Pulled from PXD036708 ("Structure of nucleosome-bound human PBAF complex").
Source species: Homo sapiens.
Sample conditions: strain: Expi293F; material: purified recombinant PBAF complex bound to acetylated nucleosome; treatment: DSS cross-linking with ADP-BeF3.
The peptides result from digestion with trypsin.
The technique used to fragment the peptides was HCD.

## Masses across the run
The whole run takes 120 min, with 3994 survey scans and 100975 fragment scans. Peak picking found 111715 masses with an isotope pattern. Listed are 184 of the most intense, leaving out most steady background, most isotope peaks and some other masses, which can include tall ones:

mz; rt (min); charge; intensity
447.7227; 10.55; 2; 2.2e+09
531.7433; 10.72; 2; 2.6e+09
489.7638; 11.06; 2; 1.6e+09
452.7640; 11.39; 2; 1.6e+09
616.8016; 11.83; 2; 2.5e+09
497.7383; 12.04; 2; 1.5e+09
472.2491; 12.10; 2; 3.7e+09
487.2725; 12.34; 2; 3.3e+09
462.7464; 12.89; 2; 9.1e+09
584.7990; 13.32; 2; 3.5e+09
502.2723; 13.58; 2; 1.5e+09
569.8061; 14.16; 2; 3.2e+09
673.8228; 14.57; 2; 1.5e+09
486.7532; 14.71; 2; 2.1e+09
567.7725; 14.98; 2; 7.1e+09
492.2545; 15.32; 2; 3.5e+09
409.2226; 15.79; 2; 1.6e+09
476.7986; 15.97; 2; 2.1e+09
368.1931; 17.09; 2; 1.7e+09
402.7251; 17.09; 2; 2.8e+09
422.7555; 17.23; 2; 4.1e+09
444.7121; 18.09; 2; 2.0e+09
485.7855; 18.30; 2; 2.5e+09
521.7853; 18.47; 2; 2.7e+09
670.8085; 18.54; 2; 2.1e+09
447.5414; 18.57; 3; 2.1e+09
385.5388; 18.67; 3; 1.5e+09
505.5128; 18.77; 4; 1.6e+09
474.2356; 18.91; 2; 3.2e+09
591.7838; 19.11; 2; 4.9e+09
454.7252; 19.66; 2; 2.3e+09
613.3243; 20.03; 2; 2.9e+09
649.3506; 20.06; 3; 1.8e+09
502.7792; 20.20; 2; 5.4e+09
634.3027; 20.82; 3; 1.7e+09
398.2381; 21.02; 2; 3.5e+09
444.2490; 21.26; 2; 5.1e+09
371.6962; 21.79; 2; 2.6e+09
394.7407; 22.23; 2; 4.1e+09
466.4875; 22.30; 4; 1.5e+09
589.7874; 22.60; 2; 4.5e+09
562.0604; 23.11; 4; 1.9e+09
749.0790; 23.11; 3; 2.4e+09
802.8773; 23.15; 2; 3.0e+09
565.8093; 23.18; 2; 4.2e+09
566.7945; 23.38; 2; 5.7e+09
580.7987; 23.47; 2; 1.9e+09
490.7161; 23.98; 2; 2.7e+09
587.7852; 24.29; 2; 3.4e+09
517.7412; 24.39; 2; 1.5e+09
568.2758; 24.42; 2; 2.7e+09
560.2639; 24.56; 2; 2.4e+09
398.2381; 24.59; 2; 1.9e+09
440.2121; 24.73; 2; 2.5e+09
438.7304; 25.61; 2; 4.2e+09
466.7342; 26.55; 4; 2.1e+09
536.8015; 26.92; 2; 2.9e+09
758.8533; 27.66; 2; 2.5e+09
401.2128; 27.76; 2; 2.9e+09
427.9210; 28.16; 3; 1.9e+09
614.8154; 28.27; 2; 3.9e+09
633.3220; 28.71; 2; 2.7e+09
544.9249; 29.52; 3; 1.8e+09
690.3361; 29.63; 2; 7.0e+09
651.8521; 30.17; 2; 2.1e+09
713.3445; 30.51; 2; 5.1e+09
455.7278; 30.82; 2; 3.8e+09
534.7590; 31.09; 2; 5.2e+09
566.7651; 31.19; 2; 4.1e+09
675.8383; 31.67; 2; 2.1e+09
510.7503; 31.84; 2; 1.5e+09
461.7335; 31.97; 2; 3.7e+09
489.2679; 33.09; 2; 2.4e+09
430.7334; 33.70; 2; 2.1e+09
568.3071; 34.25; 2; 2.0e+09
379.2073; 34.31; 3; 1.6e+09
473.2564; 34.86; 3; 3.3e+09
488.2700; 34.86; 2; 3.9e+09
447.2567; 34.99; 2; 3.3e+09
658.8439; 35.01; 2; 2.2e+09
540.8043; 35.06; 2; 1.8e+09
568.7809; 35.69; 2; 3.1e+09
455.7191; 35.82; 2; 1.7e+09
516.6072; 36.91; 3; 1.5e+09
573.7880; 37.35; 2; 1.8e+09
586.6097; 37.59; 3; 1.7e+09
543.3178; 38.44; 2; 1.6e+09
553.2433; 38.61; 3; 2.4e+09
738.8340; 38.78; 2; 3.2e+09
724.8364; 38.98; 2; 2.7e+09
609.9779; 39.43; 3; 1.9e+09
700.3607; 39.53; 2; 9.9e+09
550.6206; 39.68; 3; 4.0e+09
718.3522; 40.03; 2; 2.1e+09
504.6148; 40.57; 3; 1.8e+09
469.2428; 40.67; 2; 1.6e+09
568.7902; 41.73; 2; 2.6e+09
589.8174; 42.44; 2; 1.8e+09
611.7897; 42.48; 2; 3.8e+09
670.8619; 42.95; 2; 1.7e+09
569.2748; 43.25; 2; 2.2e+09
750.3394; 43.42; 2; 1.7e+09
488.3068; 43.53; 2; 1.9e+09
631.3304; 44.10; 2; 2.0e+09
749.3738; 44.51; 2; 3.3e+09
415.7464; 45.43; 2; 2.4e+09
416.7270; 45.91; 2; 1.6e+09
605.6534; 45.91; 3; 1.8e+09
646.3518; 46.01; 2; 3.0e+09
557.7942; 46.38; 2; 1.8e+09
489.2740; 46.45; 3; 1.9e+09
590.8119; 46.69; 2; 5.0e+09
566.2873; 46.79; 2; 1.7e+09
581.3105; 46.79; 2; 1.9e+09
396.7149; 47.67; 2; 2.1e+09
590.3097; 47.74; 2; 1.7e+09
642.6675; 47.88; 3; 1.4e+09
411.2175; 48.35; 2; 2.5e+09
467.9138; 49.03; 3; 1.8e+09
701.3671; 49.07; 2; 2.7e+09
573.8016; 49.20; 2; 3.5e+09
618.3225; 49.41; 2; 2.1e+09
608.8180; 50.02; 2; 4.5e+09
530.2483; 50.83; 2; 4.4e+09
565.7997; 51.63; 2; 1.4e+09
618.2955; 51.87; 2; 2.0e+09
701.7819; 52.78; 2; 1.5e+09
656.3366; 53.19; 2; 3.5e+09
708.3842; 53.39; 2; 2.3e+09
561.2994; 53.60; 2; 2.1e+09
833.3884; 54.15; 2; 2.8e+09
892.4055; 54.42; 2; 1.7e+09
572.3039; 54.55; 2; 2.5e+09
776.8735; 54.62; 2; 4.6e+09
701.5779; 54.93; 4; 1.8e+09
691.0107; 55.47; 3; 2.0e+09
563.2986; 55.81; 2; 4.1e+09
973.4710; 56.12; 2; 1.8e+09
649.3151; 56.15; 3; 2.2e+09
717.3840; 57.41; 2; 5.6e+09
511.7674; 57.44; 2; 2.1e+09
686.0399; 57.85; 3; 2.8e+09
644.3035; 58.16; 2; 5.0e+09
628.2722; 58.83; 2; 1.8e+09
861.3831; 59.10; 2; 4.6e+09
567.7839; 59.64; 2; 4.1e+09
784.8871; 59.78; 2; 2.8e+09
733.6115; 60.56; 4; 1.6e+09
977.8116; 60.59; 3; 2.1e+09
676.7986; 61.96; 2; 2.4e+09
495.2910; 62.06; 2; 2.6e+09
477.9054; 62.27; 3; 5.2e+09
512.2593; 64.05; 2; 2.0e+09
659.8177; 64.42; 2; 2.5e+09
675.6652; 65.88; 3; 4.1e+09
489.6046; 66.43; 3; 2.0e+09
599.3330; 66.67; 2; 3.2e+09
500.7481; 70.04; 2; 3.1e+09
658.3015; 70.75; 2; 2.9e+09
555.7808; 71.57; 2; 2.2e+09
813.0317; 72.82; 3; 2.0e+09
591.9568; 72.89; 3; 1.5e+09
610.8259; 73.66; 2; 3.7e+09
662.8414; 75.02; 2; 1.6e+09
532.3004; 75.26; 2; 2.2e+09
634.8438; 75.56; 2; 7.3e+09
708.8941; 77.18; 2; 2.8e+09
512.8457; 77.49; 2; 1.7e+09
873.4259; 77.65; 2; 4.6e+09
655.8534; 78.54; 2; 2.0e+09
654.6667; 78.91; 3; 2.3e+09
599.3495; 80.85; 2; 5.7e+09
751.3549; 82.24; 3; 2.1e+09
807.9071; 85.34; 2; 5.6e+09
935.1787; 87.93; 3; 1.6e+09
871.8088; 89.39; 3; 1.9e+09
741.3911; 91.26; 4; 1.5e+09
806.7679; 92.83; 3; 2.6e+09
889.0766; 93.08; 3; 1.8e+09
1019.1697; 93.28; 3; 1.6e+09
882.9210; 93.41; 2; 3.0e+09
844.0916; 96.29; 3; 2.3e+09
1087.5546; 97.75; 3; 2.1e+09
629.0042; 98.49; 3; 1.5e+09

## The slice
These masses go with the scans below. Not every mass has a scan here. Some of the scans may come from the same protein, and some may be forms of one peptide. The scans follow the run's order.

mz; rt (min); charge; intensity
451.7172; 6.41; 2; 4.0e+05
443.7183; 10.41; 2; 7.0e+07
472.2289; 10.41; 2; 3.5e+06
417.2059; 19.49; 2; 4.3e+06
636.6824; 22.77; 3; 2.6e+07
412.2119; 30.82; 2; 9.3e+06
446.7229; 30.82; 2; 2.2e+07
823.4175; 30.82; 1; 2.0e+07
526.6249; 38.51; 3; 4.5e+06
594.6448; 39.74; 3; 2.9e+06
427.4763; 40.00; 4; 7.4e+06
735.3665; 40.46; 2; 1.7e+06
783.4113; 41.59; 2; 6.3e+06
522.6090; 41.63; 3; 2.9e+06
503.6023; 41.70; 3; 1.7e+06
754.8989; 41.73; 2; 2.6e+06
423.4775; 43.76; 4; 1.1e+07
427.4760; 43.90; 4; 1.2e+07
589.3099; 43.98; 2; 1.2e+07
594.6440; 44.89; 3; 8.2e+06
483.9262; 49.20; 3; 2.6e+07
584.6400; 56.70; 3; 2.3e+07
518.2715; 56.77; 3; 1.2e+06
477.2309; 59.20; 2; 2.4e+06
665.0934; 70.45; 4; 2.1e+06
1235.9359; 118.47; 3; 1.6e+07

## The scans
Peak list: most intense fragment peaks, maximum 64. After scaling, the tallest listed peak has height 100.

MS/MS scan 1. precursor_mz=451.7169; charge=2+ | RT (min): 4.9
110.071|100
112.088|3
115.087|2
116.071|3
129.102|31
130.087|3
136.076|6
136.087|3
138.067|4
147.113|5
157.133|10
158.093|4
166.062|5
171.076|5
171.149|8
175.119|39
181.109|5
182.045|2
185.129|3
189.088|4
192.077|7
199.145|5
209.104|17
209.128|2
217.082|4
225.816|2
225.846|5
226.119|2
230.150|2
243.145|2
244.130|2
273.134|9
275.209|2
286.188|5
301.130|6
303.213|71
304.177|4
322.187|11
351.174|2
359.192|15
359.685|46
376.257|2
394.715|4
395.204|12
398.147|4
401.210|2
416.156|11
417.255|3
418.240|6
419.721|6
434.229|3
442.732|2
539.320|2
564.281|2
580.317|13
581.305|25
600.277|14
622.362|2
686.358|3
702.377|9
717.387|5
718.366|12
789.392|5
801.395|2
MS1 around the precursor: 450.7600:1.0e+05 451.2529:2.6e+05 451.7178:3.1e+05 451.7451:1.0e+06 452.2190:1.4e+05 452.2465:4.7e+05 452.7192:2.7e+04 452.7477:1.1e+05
Candidates:
1. TDM(+15.99)YTKK (90%)
From: SWI/SNF complex subunit SMARCC2 (SMARCC2, Q8TAQ2)
Peak labels: y(1)-H2O at 129.102, y(1)-NH3 at 130.087, imm Y at 136.076, y(1) at 147.113, a(2) at 189.088, b(2) at 217.082, y(2) at 275.209, y(3) at 376.257, parent-CH4SO^2 at 419.721, y(4) at 539.320, y(5)-CH4SO at 622.362, y(5) at 686.358

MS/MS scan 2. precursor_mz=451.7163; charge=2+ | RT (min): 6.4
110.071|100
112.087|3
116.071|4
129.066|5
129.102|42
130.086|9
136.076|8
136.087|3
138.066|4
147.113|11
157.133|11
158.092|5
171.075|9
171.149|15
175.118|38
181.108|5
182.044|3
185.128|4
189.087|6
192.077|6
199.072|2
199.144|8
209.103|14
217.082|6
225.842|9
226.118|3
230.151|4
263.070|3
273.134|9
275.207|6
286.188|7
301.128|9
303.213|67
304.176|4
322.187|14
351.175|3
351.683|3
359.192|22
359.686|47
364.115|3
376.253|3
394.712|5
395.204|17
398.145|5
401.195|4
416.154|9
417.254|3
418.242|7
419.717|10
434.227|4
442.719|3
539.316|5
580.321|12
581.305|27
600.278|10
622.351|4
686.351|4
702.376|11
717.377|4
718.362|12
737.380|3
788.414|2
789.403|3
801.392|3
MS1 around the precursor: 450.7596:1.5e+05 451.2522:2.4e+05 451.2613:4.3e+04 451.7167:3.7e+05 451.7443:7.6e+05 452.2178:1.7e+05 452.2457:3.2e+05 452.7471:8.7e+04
Same precursor as scan 1, but 2 min later. Shared peaks include scan 1's b(2), y(1), y(2), y(3), y(4) and y(5).
Candidates:
1. TDM(+15.99)YTKK (90%)
From: SWI/SNF complex subunit SMARCC2 (SMARCC2, Q8TAQ2)
Peak labels: y(1)-H2O at 129.102, y(1)-NH3 at 130.086, imm Y at 136.076, y(1) at 147.113, a(2) at 189.087, b(2)-H2O at 199.072, b(2) at 217.082, y(2) at 275.207, b(3) at 364.115, y(3) at 376.253, y(6)^2 at 401.195, parent-CH4SO^2 at 419.717, parent-H2O^2 at 442.719, y(4) at 539.316, y(5)-CH4SO at 622.351, y(5) at 686.351, y(6)-CH4SO at 737.380, y(6) at 801.392

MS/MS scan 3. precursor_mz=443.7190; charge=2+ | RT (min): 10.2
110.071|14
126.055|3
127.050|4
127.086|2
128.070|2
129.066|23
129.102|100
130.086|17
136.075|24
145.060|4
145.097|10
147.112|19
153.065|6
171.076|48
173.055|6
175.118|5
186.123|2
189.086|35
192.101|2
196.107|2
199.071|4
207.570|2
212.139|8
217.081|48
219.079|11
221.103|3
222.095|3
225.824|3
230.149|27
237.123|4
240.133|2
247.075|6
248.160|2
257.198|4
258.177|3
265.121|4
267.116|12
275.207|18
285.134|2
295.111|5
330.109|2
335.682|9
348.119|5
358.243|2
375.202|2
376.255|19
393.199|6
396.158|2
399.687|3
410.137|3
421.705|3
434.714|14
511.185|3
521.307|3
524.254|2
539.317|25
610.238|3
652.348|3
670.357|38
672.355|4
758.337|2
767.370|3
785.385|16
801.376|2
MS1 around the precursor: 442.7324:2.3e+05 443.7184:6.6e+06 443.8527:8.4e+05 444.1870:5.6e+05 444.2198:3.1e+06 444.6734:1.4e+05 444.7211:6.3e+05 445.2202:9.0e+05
Relative to scan 2, the neutral mass is about 15.99 Da lighter. Shared peaks include scan 2's b(2), y(1), y(2), y(3) and y(4). Shifted by that mass, divided by the ion's charge: that scan's b(3) to 348.119, y(5) to 670.357, y(6) to 785.385, y(6)^2 to 393.199.
Candidates:
1. TDMYTKK (99%)
From: SWI/SNF complex subunit SMARCC2 (SMARCC2, Q8TAQ2)
Peak labels: y(1)-H2O at 129.102, y(1)-NH3 at 130.086, imm Y at 136.075, y(1) at 147.112, a(2) at 189.086, b(2)-H2O at 199.071, internal TK-H2O at 212.139, b(2) at 217.081, internal DM-CO at 219.079, internal TK at 230.149, internal DM at 247.075, y(2)-H2O at 257.198, y(2)-NH3 at 258.177, internal MY-CO at 267.116, y(2) at 275.207, internal MY at 295.111, b(3)-H2O at 330.109, y(5)^2 at 335.682, b(3) at 348.119, y(3)-H2O at 358.243, y(3) at 376.255, y(6)^2 at 393.199, internal MYT at 396.158, internal DMY at 410.137, parent-H2O^2 at 434.714, b(4) at 511.185, y(4)-H2O at 521.307, internal MYTK at 524.254, y(4) at 539.317, y(5)-H2O at 652.348, y(5) at 670.357, y(6)-H2O at 767.370, y(6) at 785.385

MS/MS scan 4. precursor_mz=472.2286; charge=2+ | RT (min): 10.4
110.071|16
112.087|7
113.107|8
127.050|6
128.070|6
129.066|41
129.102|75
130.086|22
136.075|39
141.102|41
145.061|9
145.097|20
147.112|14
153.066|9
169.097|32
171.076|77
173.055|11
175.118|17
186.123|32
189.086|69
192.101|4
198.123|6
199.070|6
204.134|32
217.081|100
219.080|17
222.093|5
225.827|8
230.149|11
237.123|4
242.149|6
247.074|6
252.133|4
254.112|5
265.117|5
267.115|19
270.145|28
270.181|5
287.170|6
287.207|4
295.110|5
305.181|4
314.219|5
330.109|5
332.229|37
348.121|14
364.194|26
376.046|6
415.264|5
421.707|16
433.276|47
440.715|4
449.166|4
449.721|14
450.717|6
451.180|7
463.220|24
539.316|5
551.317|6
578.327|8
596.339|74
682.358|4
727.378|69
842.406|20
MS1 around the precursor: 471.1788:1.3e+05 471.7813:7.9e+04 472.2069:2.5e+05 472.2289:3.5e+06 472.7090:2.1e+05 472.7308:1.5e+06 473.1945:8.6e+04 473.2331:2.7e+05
Compared with scan 3, this peptide measures about 57.02 Da heavier. Shared peaks include that scan's b(2), b(3) and y(1). Shifted by that mass, divided by the ion's charge: scan 3's y(2) to 332.229, y(3) to 433.276, y(4) to 596.339, y(5) to 727.378, y(5)^2 to 364.194.
Candidates:
1. TDMYTK(+57.02)K (75%)
2. anything else (25%)
From: SWI/SNF complex subunit SMARCC2 (SMARCC2, Q8TAQ2), if the peptide is right
Peak labels: y(1)-H2O at 129.102, y(1)-NH3 at 130.086, imm Y at 136.075, y(1) at 147.112, a(2) at 189.086, b(2)-H2O at 199.070, b(2) at 217.081, internal DM-CO at 219.080, internal YT-CO at 237.123, internal DM at 247.074, internal YT at 265.117, internal MY-CO at 267.115, internal TK(+57.02) at 287.170, internal MY at 295.110, y(2)-H2O at 314.219, b(3)-H2O at 330.109, y(2) at 332.229, b(3) at 348.121, y(5)^2 at 364.194, y(3)-H2O at 415.264, y(6)^2 at 421.707, y(3) at 433.276, parent-H2O^2 at 463.220, y(4)-H2O at 578.327, y(4) at 596.339, y(5) at 727.378, y(6) at 842.406

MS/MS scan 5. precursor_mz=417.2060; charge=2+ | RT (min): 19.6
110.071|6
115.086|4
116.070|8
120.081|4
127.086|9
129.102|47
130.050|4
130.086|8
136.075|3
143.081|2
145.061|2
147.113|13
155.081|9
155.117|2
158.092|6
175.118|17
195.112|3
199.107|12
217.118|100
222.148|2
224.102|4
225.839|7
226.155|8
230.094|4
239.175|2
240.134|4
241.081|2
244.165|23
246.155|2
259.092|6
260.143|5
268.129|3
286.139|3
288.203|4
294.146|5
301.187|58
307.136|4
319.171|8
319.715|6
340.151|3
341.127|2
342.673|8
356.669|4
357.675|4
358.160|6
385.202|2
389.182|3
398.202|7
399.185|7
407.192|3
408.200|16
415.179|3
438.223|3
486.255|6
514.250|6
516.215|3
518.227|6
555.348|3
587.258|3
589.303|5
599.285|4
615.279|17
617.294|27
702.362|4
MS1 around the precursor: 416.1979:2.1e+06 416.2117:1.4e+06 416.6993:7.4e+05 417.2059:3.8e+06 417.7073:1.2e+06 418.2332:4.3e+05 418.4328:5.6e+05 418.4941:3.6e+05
Candidates:
1. MKEEVPT (95%)
From: SWI/SNF complex subunit SMARCC2 (SMARCC2, Q8TAQ2)
Peak labels: y(2)-H2O at 199.107, y(2) at 217.118, b(2) at 260.143, internal EEV-H2O at 340.151, b(6)^2 at 357.675, internal EEV at 358.160, b(3) at 389.182, parent-H2O^2 at 408.200, internal KEEV at 486.255, b(4) at 518.227, a(5) at 589.303, b(5)-H2O at 599.285, b(5) at 617.294, y(6) at 702.362

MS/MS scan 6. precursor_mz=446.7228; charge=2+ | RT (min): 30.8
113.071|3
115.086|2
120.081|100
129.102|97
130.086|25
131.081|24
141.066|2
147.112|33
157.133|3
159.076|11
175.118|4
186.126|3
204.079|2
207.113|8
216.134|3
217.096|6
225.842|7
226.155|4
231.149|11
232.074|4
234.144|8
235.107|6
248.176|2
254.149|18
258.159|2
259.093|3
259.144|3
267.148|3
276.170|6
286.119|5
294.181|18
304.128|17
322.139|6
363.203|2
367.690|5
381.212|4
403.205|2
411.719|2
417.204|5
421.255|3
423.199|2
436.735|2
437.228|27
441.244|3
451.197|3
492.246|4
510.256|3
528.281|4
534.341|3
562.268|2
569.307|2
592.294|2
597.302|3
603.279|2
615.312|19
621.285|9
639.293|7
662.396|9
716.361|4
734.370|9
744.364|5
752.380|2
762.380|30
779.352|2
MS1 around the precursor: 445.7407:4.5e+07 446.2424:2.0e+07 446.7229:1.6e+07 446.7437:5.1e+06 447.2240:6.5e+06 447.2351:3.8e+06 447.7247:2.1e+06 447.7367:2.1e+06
Candidates:
1. SALE(-18.01)EFSK (65%)
2. SALEE(-18.01)FSK (10%)
3. anything else (25%)
The peaks do not settle the modification site.
From: SWI/SNF complex subunit SMARCC2 (SMARCC2, Q8TAQ2), if the peptide is right
Peak labels, assuming the first: imm F at 120.081, y(1)-H2O at 129.102, y(1)-NH3 at 130.086, a(2) at 131.081, b(2)-H2O at 141.066, y(1) at 147.112, b(2) at 159.076, internal FS-CO at 207.113, y(2)-H2O at 216.134, internal FS-H2O at 217.096, y(2) at 234.144, internal FS at 235.107, b(3)-H2O at 254.149, y(3)-H2O at 363.203, y(6)^2 at 367.690, y(3) at 381.212, y(7)^2 at 403.205, y(4)-H2O at 492.246, y(4) at 510.256, y(5)-H2O at 603.279, y(5) at 621.285, y(6)-H2O at 716.361, y(6) at 734.370

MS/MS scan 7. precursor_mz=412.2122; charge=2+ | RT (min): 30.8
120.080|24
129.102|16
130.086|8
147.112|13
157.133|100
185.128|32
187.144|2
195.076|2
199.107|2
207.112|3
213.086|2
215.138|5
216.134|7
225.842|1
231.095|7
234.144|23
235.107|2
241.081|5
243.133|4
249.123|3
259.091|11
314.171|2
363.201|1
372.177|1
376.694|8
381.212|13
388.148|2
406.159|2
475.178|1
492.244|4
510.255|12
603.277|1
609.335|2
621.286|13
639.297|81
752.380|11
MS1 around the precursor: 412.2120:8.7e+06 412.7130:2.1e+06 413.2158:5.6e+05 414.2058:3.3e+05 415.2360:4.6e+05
Candidates:
1. ALEEFSK (99%)
From: SWI/SNF complex subunit SMARCC2 (SMARCC2, Q8TAQ2)
Peak labels: imm F at 120.080, y(1)-H2O at 129.102, y(1)-NH3 at 130.086, y(1) at 147.112, a(2) at 157.133, b(2) at 185.128, internal FS-CO at 207.112, internal LE-CO at 215.138, y(2)-H2O at 216.134, y(2) at 234.144, internal FS at 235.107, internal EE-H2O at 241.081, internal LE at 243.133, internal EE at 259.091, b(3) at 314.171, y(3)-H2O at 363.201, internal LEE at 372.177, y(6)^2 at 376.694, y(3) at 381.212, internal EEF-H2O at 388.148, internal EEF at 406.159, y(4)-H2O at 492.244, y(4) at 510.255, y(5)-H2O at 621.286, y(5) at 639.297, y(6) at 752.380

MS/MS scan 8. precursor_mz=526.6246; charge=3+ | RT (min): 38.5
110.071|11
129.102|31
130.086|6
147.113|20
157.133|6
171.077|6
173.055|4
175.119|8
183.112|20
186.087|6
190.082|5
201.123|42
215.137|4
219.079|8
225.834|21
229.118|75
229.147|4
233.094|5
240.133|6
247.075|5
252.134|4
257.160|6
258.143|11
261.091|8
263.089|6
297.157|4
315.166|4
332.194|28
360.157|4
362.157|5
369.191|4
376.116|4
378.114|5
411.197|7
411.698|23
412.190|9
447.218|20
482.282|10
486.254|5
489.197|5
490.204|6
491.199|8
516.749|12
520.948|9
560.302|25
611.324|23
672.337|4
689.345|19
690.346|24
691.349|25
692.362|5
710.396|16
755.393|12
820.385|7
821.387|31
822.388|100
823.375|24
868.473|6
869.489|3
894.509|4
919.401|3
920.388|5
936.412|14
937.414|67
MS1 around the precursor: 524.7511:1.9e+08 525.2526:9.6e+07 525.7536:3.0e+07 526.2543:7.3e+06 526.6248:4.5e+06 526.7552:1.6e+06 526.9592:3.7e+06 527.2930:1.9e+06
Candidates:
1. KEEVPTALVEAHVR (90%)
From: SWI/SNF complex subunit SMARCC2 (SMARCC2, Q8TAQ2)
Peak labels: imm H at 110.071, y(1) at 175.119, b(2)-H2O at 240.133, y(2)-NH3 at 257.160, b(2) at 258.143, y(5)-H2O^2 at 297.157, b(7)-H2O^2 at 369.191, y(4) at 482.282, b(4) at 486.254, parent-NH3^3 at 520.948, y(5) at 611.324, y(6) at 710.396, b(7) at 755.393, b(8) at 868.473, y(8) at 894.509

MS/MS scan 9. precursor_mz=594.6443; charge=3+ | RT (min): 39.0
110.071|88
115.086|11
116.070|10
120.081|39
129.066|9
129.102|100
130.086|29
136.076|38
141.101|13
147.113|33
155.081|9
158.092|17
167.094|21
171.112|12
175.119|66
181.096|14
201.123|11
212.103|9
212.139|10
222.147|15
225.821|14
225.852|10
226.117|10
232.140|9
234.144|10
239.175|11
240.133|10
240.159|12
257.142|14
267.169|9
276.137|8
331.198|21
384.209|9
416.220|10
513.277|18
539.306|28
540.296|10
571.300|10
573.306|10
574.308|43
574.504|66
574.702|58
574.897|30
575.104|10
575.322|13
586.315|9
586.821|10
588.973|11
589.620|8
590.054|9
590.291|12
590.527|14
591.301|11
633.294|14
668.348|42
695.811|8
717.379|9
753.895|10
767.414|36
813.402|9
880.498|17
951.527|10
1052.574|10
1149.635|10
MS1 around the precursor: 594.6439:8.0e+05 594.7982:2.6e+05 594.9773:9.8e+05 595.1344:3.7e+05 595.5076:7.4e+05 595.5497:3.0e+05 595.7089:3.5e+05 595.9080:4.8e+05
Candidates:
1. M(+15.99)KEEVPTALVEAH(+57.02)VR (70%)
2. anything else (30%)
From: SWI/SNF complex subunit SMARCC2 (SMARCC2, Q8TAQ2), if the peptide is right
Peak labels: imm H at 110.071, y(1)-NH3 at 158.092, y(1) at 175.119, b(2)-CH4SO at 212.139, b(2) at 276.137, y(6)^2 at 384.209, y(4) at 539.306, y(10)^2 at 575.322, parent-NH3^3 at 588.973, b(5) at 633.294, y(5) at 668.348, y(13)^2 at 753.895, y(6) at 767.414, y(7) at 880.498, y(8) at 951.527, y(9) at 1052.574, y(10) at 1149.635

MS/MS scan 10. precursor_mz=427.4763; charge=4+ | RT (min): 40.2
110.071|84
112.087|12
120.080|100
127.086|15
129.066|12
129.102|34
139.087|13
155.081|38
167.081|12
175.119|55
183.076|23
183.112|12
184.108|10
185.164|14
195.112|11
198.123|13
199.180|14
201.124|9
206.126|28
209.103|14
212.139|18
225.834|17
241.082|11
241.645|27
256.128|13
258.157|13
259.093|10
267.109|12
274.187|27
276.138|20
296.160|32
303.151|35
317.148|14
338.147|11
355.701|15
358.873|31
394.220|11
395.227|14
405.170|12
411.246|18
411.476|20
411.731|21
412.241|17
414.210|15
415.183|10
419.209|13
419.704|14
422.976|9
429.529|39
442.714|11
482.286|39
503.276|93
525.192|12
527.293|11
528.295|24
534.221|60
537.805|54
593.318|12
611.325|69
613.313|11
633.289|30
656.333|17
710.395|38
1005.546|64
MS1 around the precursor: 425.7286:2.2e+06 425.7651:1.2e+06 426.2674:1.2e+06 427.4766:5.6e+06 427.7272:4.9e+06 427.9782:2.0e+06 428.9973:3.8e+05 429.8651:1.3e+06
Compared with scan 8, the neutral mass is about 129.02 Da heavier. Recurring here: that scan's y(1), y(4), y(5) and y(6).
Candidates:
1. M(+15.99)KEEVPT(-18.01)ALVEAHVR (85%)
2. anything else (15%)
From: SWI/SNF complex subunit SMARCC2 (SMARCC2, Q8TAQ2)
Peak labels: imm H at 110.071, imm R-NH3 at 112.087, internal T(-18.01)A-CO at 127.086, internal T(-18.01)A at 155.081, y(1) at 175.119, y(3)^2 at 206.126, internal AH at 209.103, b(2)-CH4SO at 212.139, internal EE-H2O at 241.082, y(4)^2 at 241.645, internal EE at 259.093, y(2) at 274.187, b(2) at 276.138, b(5)^2 at 317.148, internal EAH at 338.147, y(6)^2 at 355.701, y(10)^3 at 358.873, y(3)-NH3 at 394.220, y(3) at 411.246, parent-CH4SO^4 at 411.476, y(7)^2 at 412.241, parent-H2O^4 at 422.976, b(8)^2 at 442.714, y(4) at 482.286, b(4) at 534.221, y(10)^2 at 537.805, y(5)-H2O at 593.318, y(5) at 611.325, b(11)^2 at 613.313, b(5) at 633.289, y(6) at 710.395

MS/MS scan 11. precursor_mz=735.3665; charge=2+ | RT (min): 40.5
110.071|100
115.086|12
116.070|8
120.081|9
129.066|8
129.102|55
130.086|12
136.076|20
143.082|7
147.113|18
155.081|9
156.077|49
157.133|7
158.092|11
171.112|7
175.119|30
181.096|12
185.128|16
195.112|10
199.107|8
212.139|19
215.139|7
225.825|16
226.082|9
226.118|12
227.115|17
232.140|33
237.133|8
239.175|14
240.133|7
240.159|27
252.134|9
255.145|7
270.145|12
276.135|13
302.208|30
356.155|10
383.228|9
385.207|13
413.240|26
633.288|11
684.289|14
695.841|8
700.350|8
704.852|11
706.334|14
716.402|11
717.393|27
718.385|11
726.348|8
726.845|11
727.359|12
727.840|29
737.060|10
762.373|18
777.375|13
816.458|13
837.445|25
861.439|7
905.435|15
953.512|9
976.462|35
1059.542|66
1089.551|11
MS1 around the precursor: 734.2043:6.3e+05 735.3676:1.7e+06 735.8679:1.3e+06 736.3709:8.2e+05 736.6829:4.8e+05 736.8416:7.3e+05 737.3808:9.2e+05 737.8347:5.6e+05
Candidates:
1. M(+15.99)KEEVPTALVEAH (60%)
2. anything else (40%)
From: SWI/SNF complex subunit SMARCC2 (SMARCC2, Q8TAQ2), if the peptide is right
Peak labels: imm H at 110.071, y(1) at 156.077, b(2)-CH4SO at 212.139, y(2) at 227.115, internal PTA-H2O at 252.134, internal PTA at 270.145, b(2) at 276.135, y(3) at 356.155, internal PTAL at 383.228, internal ALVE at 413.240, b(5) at 633.288, parent-NH3^2 at 726.845, y(8) at 837.445

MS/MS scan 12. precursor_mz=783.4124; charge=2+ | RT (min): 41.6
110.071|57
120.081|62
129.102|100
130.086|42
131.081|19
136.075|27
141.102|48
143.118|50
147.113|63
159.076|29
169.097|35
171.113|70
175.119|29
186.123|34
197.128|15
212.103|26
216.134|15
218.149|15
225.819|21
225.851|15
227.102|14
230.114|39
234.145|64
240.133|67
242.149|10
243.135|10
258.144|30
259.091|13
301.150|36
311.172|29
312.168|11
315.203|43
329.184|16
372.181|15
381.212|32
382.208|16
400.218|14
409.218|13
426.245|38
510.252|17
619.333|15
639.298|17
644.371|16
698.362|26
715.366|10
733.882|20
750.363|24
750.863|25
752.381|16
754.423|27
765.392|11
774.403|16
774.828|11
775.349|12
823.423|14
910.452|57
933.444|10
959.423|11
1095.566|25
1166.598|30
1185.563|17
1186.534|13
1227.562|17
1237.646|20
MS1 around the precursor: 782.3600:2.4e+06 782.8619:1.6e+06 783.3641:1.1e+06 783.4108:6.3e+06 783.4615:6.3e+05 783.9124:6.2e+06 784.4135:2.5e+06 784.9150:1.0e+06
Against scan 7, the neutral mass is about 742.40 Da heavier. Recurring here: scan 7's y(1), y(2), y(3), y(4), y(5) and y(6).
Candidates:
1. VASAAAK(+57.02)SALEEFSK (90%)
From: SWI/SNF complex subunit SMARCC2 (SMARCC2, Q8TAQ2)
Peak labels: imm F at 120.081, y(1)-H2O at 129.102, y(1)-NH3 at 130.086, internal AS-CO at 131.081, a(2) at 143.118, y(1) at 147.113, internal AS at 159.076, b(2) at 171.113, internal ASA-H2O at 212.103, y(2)-H2O at 216.134, internal ASA at 230.114, y(2) at 234.145, b(3)-H2O at 240.133, internal LE at 243.135, b(3) at 258.144, internal EE at 259.091, internal ASAA at 301.150, b(4)-H2O at 311.172, b(4) at 329.184, y(3) at 381.212, b(5)-H2O at 382.208, b(5) at 400.218, y(4) at 510.252, y(11)^2 at 619.333, y(5) at 639.298, y(13)^2 at 698.362, y(14)^2 at 733.882, y(6) at 752.381, parent-H2O^2 at 774.403, y(7) at 823.423, y(8) at 910.452, y(9) at 1095.566, y(10) at 1166.598, y(11) at 1237.646

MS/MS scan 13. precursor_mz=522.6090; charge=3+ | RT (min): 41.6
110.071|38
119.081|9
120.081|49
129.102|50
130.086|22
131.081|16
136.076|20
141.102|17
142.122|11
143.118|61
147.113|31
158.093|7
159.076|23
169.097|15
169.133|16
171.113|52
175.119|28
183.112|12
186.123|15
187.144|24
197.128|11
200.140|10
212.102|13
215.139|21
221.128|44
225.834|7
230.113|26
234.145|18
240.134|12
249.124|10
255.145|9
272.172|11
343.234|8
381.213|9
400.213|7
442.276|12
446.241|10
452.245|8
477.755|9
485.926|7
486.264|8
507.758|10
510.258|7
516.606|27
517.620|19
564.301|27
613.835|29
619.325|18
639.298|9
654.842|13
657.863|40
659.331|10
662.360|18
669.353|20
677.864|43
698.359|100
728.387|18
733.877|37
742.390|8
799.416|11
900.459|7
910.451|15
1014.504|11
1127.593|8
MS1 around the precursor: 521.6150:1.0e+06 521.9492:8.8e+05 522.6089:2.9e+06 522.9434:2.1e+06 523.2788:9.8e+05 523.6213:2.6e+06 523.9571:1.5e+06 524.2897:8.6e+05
The same neutral mass as scan 12, in a different charge state and at about the same time. Recurring here: that scan's y(2), y(3), y(4), y(5), y(8), y(11)^2, y(13)^2 and y(14)^2.
Candidates:
1. VASAAAK(+57.02)SALEEFSK (70%)
2. anything else (30%)
From: SWI/SNF complex subunit SMARCC2 (SMARCC2, Q8TAQ2), if the peptide is right
Peak labels: imm F at 120.081, y(1)-H2O at 129.102, y(1)-NH3 at 130.086, a(2) at 143.118, y(1) at 147.113, b(2) at 171.113, internal ASA-H2O at 212.102, internal ASA at 230.113, y(2) at 234.145, b(3)-H2O at 240.134, y(3) at 381.213, y(4) at 510.258, parent-H2O^3 at 516.606, y(11)^2 at 619.325, y(5) at 639.298, y(12)^2 at 654.842, y(13)^2 at 698.359, y(14)^2 at 733.877, y(8) at 910.451

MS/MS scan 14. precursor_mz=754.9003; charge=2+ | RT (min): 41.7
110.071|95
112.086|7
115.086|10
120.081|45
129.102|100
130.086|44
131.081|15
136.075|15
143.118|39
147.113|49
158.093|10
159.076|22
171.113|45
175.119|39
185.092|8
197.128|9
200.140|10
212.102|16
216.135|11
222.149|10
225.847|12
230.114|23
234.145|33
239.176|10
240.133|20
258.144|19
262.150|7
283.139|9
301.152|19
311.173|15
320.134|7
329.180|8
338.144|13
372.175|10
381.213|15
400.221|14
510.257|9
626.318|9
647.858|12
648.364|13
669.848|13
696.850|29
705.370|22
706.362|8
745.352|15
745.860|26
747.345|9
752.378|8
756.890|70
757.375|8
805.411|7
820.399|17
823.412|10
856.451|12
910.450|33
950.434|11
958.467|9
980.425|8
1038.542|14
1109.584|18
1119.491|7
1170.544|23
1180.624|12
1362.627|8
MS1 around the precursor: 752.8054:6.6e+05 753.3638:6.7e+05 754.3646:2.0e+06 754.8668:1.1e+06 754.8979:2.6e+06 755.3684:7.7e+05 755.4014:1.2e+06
Against scan 12, the neutral mass is about 57.02 Da lighter. Recurring here: that scan's b(5), y(1), y(2), y(3), y(4), y(6), y(7) and y(8). Moved by the same mass, divided by the ion's charge: scan 12's y(9) to 1038.542, y(10) to 1109.584, y(11) to 1180.624, y(13)^2 to 669.848, y(14)^2 to 705.370.
Candidates:
1. VASAAAKSALEEFSK (99%)
From: SWI/SNF complex subunit SMARCC2 (SMARCC2, Q8TAQ2)
Peak labels: imm F at 120.081, y(1)-H2O at 129.102, y(1)-NH3 at 130.086, internal AS-CO at 131.081, a(2) at 143.118, y(1) at 147.113, internal AS at 159.076, b(2) at 171.113, internal AK at 200.140, internal ASA-H2O at 212.102, y(2)-H2O at 216.135, internal ASA at 230.114, y(2) at 234.145, b(3)-H2O at 240.133, b(3) at 258.144, internal ASAA at 301.152, b(4)-H2O at 311.173, b(4) at 329.180, internal LEE at 372.175, y(3) at 381.213, b(5) at 400.221, y(4) at 510.257, y(13)^2 at 669.848, y(14)-NH3^2 at 696.850, y(14)^2 at 705.370, y(6) at 752.378, y(7)-H2O at 805.411, y(7) at 823.412, y(8) at 910.450, y(9) at 1038.542, y(10) at 1109.584, y(11) at 1180.624

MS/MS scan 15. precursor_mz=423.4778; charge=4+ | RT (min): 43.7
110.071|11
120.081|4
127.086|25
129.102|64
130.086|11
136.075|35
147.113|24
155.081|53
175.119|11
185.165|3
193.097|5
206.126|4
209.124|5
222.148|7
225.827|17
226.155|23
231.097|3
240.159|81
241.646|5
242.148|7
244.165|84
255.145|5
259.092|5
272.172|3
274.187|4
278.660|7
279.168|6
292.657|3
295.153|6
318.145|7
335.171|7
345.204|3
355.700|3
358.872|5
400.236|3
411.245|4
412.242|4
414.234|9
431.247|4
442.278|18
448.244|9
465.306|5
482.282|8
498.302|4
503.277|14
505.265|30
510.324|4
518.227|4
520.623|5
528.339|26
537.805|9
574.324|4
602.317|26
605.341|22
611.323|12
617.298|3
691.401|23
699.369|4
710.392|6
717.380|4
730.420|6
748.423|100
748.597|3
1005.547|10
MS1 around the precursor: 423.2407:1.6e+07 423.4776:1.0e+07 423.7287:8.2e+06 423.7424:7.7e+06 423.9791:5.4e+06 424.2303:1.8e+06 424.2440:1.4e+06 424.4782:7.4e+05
Candidates:
1. MKEEVPT(-18.01)ALVEAHVR (40%)
2. anything else (60%)
From: SWI/SNF complex subunit SMARCC2 (SMARCC2, Q8TAQ2), if the peptide is right
Peak labels: imm H at 110.071, y(1) at 175.119, y(3)^2 at 206.126, y(4)^2 at 241.646, y(2) at 274.187, y(6)^2 at 355.700, y(10)^3 at 358.872, y(3) at 411.245, y(7)^2 at 412.242, y(4) at 482.282, b(4) at 518.227, y(14)^3 at 520.623, y(10)^2 at 537.805, y(5) at 611.323, b(5) at 617.298, y(6) at 710.392

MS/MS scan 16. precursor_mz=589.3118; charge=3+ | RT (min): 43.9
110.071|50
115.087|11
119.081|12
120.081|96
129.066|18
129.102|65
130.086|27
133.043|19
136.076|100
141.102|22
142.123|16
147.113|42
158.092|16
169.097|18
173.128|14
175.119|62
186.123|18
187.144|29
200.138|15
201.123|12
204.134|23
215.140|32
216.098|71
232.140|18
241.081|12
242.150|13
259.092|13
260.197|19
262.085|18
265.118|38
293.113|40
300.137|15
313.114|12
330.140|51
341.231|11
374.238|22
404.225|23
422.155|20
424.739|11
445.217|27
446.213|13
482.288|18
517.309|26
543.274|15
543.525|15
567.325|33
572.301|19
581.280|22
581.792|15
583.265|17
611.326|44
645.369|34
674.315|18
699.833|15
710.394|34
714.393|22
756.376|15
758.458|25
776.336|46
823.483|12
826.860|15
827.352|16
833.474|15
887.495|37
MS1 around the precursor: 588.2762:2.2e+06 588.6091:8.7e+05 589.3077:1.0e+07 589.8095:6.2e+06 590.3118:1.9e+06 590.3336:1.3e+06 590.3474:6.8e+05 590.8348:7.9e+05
Candidates:
1. MK(+57.02)EEVPTALVEAHVR (35%)
2. (+57.02)-MKEEVPTALVEAHVR (25%)
3. M(+57.02)KEEVPTALVEAHVR (10%)
4. anything else (30%)
The peaks do not settle the modification site.
From: SWI/SNF complex subunit SMARCC2 (SMARCC2, Q8TAQ2), if the peptide is right
Peak labels, assuming the first: imm H at 110.071, y(1)-NH3 at 158.092, y(1) at 175.119, b(2)-NH3 at 300.137, b(3) at 446.213, y(4) at 482.288, y(5) at 611.326, b(5) at 674.315, y(6) at 710.394, y(7) at 823.483

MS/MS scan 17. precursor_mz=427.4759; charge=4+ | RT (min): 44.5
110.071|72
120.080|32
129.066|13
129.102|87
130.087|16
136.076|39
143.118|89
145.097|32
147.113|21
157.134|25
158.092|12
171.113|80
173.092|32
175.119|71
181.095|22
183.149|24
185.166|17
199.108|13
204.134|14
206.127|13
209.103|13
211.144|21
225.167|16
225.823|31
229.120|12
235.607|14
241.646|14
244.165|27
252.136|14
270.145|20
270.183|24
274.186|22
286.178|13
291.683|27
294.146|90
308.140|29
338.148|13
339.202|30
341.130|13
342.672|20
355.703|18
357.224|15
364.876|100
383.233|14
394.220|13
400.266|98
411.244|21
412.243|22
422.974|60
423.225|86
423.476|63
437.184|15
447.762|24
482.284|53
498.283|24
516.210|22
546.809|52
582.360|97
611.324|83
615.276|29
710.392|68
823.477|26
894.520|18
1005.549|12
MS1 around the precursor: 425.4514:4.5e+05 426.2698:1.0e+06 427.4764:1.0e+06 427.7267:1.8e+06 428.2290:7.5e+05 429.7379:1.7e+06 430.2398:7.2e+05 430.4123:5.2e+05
Candidates:
1. M(+15.99)KE(-18.01)EVPTALVEAHVR (45%)
2. M(+15.99)KEE(-18.01)VPTALVEAHVR (45%)
The peaks do not settle the modification site.
From: SWI/SNF complex subunit SMARCC2 (SMARCC2, Q8TAQ2)
Peak labels, assuming the first: imm H at 110.071, internal TA-CO at 145.097, y(1)-NH3 at 158.092, internal PT-CO at 171.113, internal TA at 173.092, y(1) at 175.119, internal PT-H2O at 181.095, internal PT at 199.108, y(3)^2 at 206.127, internal AH at 209.103, internal EV at 229.120, y(4)^2 at 241.646, internal PTA at 270.145, y(2) at 274.186, b(5)^2 at 308.140, y(6)^2 at 355.703, y(10)^3 at 364.876, y(3)-NH3 at 394.220, y(3) at 411.244, y(7)^2 at 412.243, parent-H2O^4 at 422.974, parent-NH3^4 at 423.225, parent-NH3^4+i at 423.476, y(8)^2 at 447.762, y(4) at 482.284, y(9)^2 at 498.283, b(4) at 516.210, y(10)^2 at 546.809, y(5) at 611.324, b(5) at 615.276, y(6) at 710.392, y(7) at 823.477, y(8) at 894.520

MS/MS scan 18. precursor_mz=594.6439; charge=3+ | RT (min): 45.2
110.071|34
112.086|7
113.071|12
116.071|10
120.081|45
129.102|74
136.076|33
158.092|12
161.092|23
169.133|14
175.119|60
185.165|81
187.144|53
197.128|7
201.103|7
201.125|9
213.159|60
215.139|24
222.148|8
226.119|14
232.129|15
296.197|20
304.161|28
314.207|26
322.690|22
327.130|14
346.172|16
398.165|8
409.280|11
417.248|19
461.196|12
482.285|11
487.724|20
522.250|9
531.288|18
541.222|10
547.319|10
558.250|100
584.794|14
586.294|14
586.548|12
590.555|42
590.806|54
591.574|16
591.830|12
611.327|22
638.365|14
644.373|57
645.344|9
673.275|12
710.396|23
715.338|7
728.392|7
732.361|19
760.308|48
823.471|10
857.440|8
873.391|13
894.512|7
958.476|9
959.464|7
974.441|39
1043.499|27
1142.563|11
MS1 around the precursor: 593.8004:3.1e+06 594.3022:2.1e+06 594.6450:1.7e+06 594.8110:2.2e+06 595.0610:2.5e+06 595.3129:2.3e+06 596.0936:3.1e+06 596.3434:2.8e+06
Candidates:
1. M(+15.99)K(+57.02)EEVPTALVEAHVR (20%)
2. (+57.02)-M(+15.99)KEEVPTALVEAHVR (10%)
3. anything else (70%)
The peaks do not settle the modification site.
From: SWI/SNF complex subunit SMARCC2 (SMARCC2, Q8TAQ2), if the peptide is right
Peak labels, assuming the first: imm H at 110.071, imm R-NH3 at 112.086, y(1)-NH3 at 158.092, y(1) at 175.119, y(4) at 482.285, b(10)^2 at 586.294, y(5) at 611.327, b(5)-NH3 at 673.275, y(6) at 710.396, y(7) at 823.471, y(8) at 894.512, b(8) at 959.464

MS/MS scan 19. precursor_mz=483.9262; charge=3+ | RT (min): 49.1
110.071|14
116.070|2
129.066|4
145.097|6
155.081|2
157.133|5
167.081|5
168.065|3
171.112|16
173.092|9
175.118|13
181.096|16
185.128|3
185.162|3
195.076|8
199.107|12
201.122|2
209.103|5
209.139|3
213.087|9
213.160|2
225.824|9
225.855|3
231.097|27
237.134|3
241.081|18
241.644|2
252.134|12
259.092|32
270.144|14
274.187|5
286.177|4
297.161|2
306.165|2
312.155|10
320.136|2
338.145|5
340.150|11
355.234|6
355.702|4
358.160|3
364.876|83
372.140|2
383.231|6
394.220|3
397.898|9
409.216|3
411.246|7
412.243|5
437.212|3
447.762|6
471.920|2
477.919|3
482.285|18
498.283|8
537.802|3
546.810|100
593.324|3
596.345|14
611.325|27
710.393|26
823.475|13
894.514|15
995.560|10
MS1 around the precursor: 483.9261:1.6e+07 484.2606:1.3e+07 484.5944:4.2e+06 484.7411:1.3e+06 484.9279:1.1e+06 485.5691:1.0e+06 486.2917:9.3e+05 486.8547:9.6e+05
Compared with scan 8, the neutral mass is about 128.10 Da lighter. The peaks in common include scan 8's y(1), y(4), y(5), y(6) and y(8). Shifted by that mass: that scan's b(4) to 358.160 (b(3) here).
Candidates:
1. EEVPTALVEAHVR (99%)
From: SWI/SNF complex subunit SMARCC2 (SMARCC2, Q8TAQ2)
Peak labels: imm H at 110.071, internal TA-CO at 145.097, internal TA-H2O at 155.081, internal AL-CO at 157.133, internal PT-CO at 171.112, internal TA at 173.092, y(1) at 175.118, internal PT-H2O at 181.096, internal AL at 185.128, internal LV-CO at 185.162, internal PT at 199.107, internal AH at 209.103, internal HV-CO at 209.139, internal LV at 213.160, a(2) at 231.097, internal HV at 237.134, b(2)-H2O at 241.081, y(4)^2 at 241.644, internal PTA-H2O at 252.134, b(2) at 259.092, internal PTA at 270.144, y(2) at 274.187, internal TAL at 286.177, y(5)-H2O^2 at 297.161, y(5)^2 at 306.165, internal EAH-H2O at 320.136, internal EAH at 338.145, b(3)-H2O at 340.150, y(6)^2 at 355.702, b(3) at 358.160, y(10)^3 at 364.876, internal PTAL at 383.231, y(3)-NH3 at 394.220, y(11)^3 at 397.898, y(3) at 411.246, y(7)^2 at 412.243, internal VEAH at 437.212, y(8)^2 at 447.762, parent-H2O^3 at 477.919, y(4) at 482.285, y(9)^2 at 498.283, y(10)-H2O^2 at 537.802, y(10)^2 at 546.810, y(11)^2 at 596.345, y(5) at 611.325, y(6) at 710.393, y(7) at 823.475, y(8) at 894.514, y(9) at 995.560

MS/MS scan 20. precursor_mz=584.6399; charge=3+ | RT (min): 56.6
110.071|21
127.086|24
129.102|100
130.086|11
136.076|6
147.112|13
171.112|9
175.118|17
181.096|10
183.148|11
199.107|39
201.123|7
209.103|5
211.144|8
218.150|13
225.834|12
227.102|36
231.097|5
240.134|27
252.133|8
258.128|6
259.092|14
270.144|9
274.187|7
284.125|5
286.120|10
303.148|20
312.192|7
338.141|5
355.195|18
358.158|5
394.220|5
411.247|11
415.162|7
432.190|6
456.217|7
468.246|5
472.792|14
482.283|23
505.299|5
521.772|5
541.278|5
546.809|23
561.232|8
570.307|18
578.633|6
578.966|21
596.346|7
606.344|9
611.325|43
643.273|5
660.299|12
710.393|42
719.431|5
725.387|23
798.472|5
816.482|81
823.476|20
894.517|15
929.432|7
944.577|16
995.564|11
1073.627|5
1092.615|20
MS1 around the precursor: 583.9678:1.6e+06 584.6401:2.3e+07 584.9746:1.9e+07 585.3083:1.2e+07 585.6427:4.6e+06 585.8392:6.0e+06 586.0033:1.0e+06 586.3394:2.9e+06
Against scan 8, this peptide measures about 174.05 Da heavier. The peaks in common include that scan's y(1), y(4), y(5), y(6) and y(8). Moved by the same mass: that scan's b(2) to 432.190 (b(3) here), b(4) to 660.299 (b(5) here), b(7) to 929.432 (b(8) here).
Candidates:
1. (+43.01)-MKEEVPTALVEAHVR (80%)
2. MK(+43.01)EEVPTALVEAHVR (10%)
The peaks do not settle the modification site.
From: SWI/SNF complex subunit SMARCC2 (SMARCC2, Q8TAQ2)
Peak labels, assuming the first: imm H at 110.071, internal PT-CO at 171.112, y(1) at 175.118, internal PT-H2O at 181.096, internal PT at 199.107, internal AH at 209.103, internal EE-CO at 231.097, internal PTA-H2O at 252.133, internal EE at 259.092, internal PTA at 270.144, y(2) at 274.187, b(2)-NH3 at 286.120, b(2) at 303.148, internal EEV at 358.158, y(3)-NH3 at 394.220, y(3) at 411.247, b(3)-NH3 at 415.162, b(3) at 432.190, b(8)-H2O^2 at 456.217, y(4) at 482.283, y(10)^2 at 546.809, b(4) at 561.232, parent-H2O^3 at 578.633, parent-NH3^3 at 578.966, y(11)^2 at 596.346, y(5) at 611.325, b(5)-NH3 at 643.273, b(5) at 660.299, y(6) at 710.393, y(13)^2 at 725.387, y(7) at 823.476, y(8) at 894.517, b(8) at 929.432, y(9) at 995.564, y(10) at 1092.615

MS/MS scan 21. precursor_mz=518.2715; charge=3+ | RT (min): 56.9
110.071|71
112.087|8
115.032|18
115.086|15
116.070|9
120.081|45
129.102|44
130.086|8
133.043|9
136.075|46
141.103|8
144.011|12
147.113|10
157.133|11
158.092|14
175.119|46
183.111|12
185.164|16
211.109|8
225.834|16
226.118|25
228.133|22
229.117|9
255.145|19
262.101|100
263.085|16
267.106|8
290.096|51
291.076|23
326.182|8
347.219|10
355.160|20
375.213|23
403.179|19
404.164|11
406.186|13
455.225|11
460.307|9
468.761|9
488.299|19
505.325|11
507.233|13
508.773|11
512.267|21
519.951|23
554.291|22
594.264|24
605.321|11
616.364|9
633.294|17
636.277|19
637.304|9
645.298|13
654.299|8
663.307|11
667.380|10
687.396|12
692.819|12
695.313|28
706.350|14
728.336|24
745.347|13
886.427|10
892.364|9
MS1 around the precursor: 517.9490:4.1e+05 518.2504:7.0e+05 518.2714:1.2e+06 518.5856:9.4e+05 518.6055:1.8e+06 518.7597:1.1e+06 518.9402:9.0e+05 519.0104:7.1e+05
Candidates:
1. MKEEVPTALVEAHV (85%)
2. anything else (15%)
From: SWI/SNF complex subunit SMARCC2 (SMARCC2, Q8TAQ2)
Peak labels: imm H at 110.071, y(2) at 255.145, y(3) at 326.182, y(4) at 455.225, y(9)^2 at 468.761, parent-H2O^3 at 512.267, y(5) at 554.291, y(6) at 667.380, b(8) at 886.427

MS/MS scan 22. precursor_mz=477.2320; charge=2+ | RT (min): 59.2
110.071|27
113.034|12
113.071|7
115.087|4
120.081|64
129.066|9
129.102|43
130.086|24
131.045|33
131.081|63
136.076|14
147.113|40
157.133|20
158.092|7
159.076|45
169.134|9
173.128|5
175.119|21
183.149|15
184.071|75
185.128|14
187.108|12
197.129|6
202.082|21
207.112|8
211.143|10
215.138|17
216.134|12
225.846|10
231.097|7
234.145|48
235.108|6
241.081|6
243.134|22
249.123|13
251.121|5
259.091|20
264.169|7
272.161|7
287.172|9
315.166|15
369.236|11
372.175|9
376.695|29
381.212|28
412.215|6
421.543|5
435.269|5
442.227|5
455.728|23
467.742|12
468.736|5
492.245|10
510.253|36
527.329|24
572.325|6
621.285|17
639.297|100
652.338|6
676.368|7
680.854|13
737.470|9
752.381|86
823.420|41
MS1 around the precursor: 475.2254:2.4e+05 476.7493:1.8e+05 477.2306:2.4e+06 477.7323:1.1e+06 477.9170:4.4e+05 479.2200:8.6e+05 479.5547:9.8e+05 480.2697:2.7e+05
Relative to scan 7, this peptide measures about 130.04 Da heavier. The peaks in common include scan 7's y(1), y(2), y(3), y(4), y(5), y(6) and y(6)^2. Shifted by that mass: scan 7's b(2) to 315.166 (b(3) here).
Candidates:
1. (+43.01)-SALEEFSK (90%)
From: SWI/SNF complex subunit SMARCC2 (SMARCC2, Q8TAQ2)
Peak labels: imm F at 120.081, y(1)-H2O at 129.102, y(1)-NH3 at 130.086, b(1) at 131.045, y(1) at 147.113, internal AL-CO at 157.133, b(2)-H2O at 184.071, internal AL at 185.128, b(2) at 202.082, internal FS-CO at 207.112, internal LE-CO at 215.138, y(2)-H2O at 216.134, internal EE-CO at 231.097, y(2) at 234.145, internal FS at 235.108, internal EE-H2O at 241.081, internal LE at 243.134, internal EE at 259.091, a(3) at 287.172, b(3) at 315.166, internal LEE at 372.175, y(6)^2 at 376.695, y(3) at 381.212, y(7)^2 at 412.215, y(4)-H2O at 492.245, y(4) at 510.253, y(5)-H2O at 621.285, y(5) at 639.297, y(6) at 752.381, y(7) at 823.420

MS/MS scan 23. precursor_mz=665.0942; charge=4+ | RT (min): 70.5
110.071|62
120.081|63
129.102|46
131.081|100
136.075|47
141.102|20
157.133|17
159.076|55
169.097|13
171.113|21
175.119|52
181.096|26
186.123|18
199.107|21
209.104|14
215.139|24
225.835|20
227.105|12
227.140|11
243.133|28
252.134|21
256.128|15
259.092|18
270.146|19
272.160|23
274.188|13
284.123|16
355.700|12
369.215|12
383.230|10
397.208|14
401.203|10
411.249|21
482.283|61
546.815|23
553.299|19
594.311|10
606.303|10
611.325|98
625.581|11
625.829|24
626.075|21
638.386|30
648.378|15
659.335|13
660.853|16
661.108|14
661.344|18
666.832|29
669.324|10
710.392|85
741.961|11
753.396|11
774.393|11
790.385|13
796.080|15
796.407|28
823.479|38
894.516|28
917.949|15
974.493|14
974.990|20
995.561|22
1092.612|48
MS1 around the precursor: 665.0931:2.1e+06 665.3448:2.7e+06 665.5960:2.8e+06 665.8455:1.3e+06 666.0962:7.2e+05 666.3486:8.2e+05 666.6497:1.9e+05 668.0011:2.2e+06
Candidates:
1. SALEEFSKMK(+57.02)EEVPTALVEAHVR (25%)
2. SALEEFSK(+57.02)MKEEVPTALVEAHVR (25%)
3. SALEEFSKM(+57.02)KEEVPTALVEAHVR (5%)
4. SALEEFSKMKE(+57.02)EVPTALVEAHVR (5%)
5. anything else (40%)
The peaks do not settle the modification site.
From: SWI/SNF complex subunit SMARCC2 (SMARCC2, Q8TAQ2), if the peptide is right
Peak labels, assuming the first: imm H at 110.071, imm F at 120.081, a(2) at 131.081, b(2) at 159.076, internal PT-CO at 171.113, y(1) at 175.119, internal PT-H2O at 181.096, internal PT at 199.107, internal AH at 209.104, internal LE-CO at 215.139, internal LE at 243.133, internal PTA-H2O at 252.134, internal EE at 259.092, internal PTA at 270.146, b(3) at 272.160, y(2) at 274.188, y(6)^2 at 355.700, internal VPTA at 369.215, internal PTAL at 383.230, b(4) at 401.203, y(3) at 411.249, y(4) at 482.283, y(10)^2 at 546.815, y(5) at 611.325, y(21)^4 at 625.581, y(21)^4+i at 625.829, y(21)^4+2i at 626.075, b(11)^2 at 669.324, y(6) at 710.392, y(20)^3 at 796.080, y(20)^3+i at 796.407, y(7) at 823.479, y(8) at 894.516, b(16)^2 at 917.949, b(17)^2 at 974.493, b(17)^2+i at 974.990, y(9) at 995.561, y(10) at 1092.612

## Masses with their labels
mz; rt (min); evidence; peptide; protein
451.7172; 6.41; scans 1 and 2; TDM(+15.99)YTKK; SMARCC2
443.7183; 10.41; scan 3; TDMYTKK; SMARCC2
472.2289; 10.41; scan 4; TDMYTK(+57.02)K (uncertain); SMARCC2, if the peptide is right
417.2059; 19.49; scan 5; MKEEVPT; SMARCC2
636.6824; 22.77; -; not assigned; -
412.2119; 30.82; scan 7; ALEEFSK; SMARCC2
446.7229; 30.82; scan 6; SALE(-18.01)EFSK (uncertain); SMARCC2, if the peptide is right
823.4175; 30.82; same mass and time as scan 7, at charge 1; ALEEFSK; SMARCC2
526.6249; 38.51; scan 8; KEEVPTALVEAHVR; SMARCC2
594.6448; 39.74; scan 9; M(+15.99)KEEVPTALVEAH(+57.02)VR (uncertain); SMARCC2, if the peptide is right
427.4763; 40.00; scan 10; M(+15.99)KEEVPT(-18.01)ALVEAHVR; SMARCC2
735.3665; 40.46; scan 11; M(+15.99)KEEVPTALVEAH (uncertain); SMARCC2, if the peptide is right
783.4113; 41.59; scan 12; VASAAAK(+57.02)SALEEFSK; SMARCC2
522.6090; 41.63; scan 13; VASAAAK(+57.02)SALEEFSK (uncertain); SMARCC2, if the peptide is right
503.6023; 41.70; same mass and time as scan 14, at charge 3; VASAAAKSALEEFSK; SMARCC2
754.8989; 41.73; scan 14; VASAAAKSALEEFSK; SMARCC2
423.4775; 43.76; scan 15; MKEEVPT(-18.01)ALVEAHVR (only a guess); SMARCC2, if the peptide is right
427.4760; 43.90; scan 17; M(+15.99)KE(-18.01)EVPTALVEAHVR (site uncertain); SMARCC2
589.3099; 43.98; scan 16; MK(+57.02)EEVPTALVEAHVR (only a guess); SMARCC2, if the peptide is right
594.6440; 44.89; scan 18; M(+15.99)K(+57.02)EEVPTALVEAHVR (only a guess); SMARCC2, if the peptide is right
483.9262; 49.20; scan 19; EEVPTALVEAHVR; SMARCC2
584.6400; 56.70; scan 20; (+43.01)-MKEEVPTALVEAHVR (site uncertain); SMARCC2
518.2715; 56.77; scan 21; MKEEVPTALVEAHV; SMARCC2
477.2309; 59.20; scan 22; (+43.01)-SALEEFSK; SMARCC2
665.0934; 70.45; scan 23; SALEEFSKMK(+57.02)EEVPTALVEAHVR (only a guess); SMARCC2, if the peptide is right
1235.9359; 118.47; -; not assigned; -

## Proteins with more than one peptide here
- Scans 1, 2, 3, 5, 7, 8, 10, 12, 14, 17, 19, 20, 21 and 22: 9 peptides of SWI/SNF complex subunit SMARCC2 (SMARCC2, Q8TAQ2). These scans cover residues 579-585 and 688-717 of its 1214 residues. Scans 4, 6, 9, 11, 13, 15, 16, 18 and 23 may belong here too.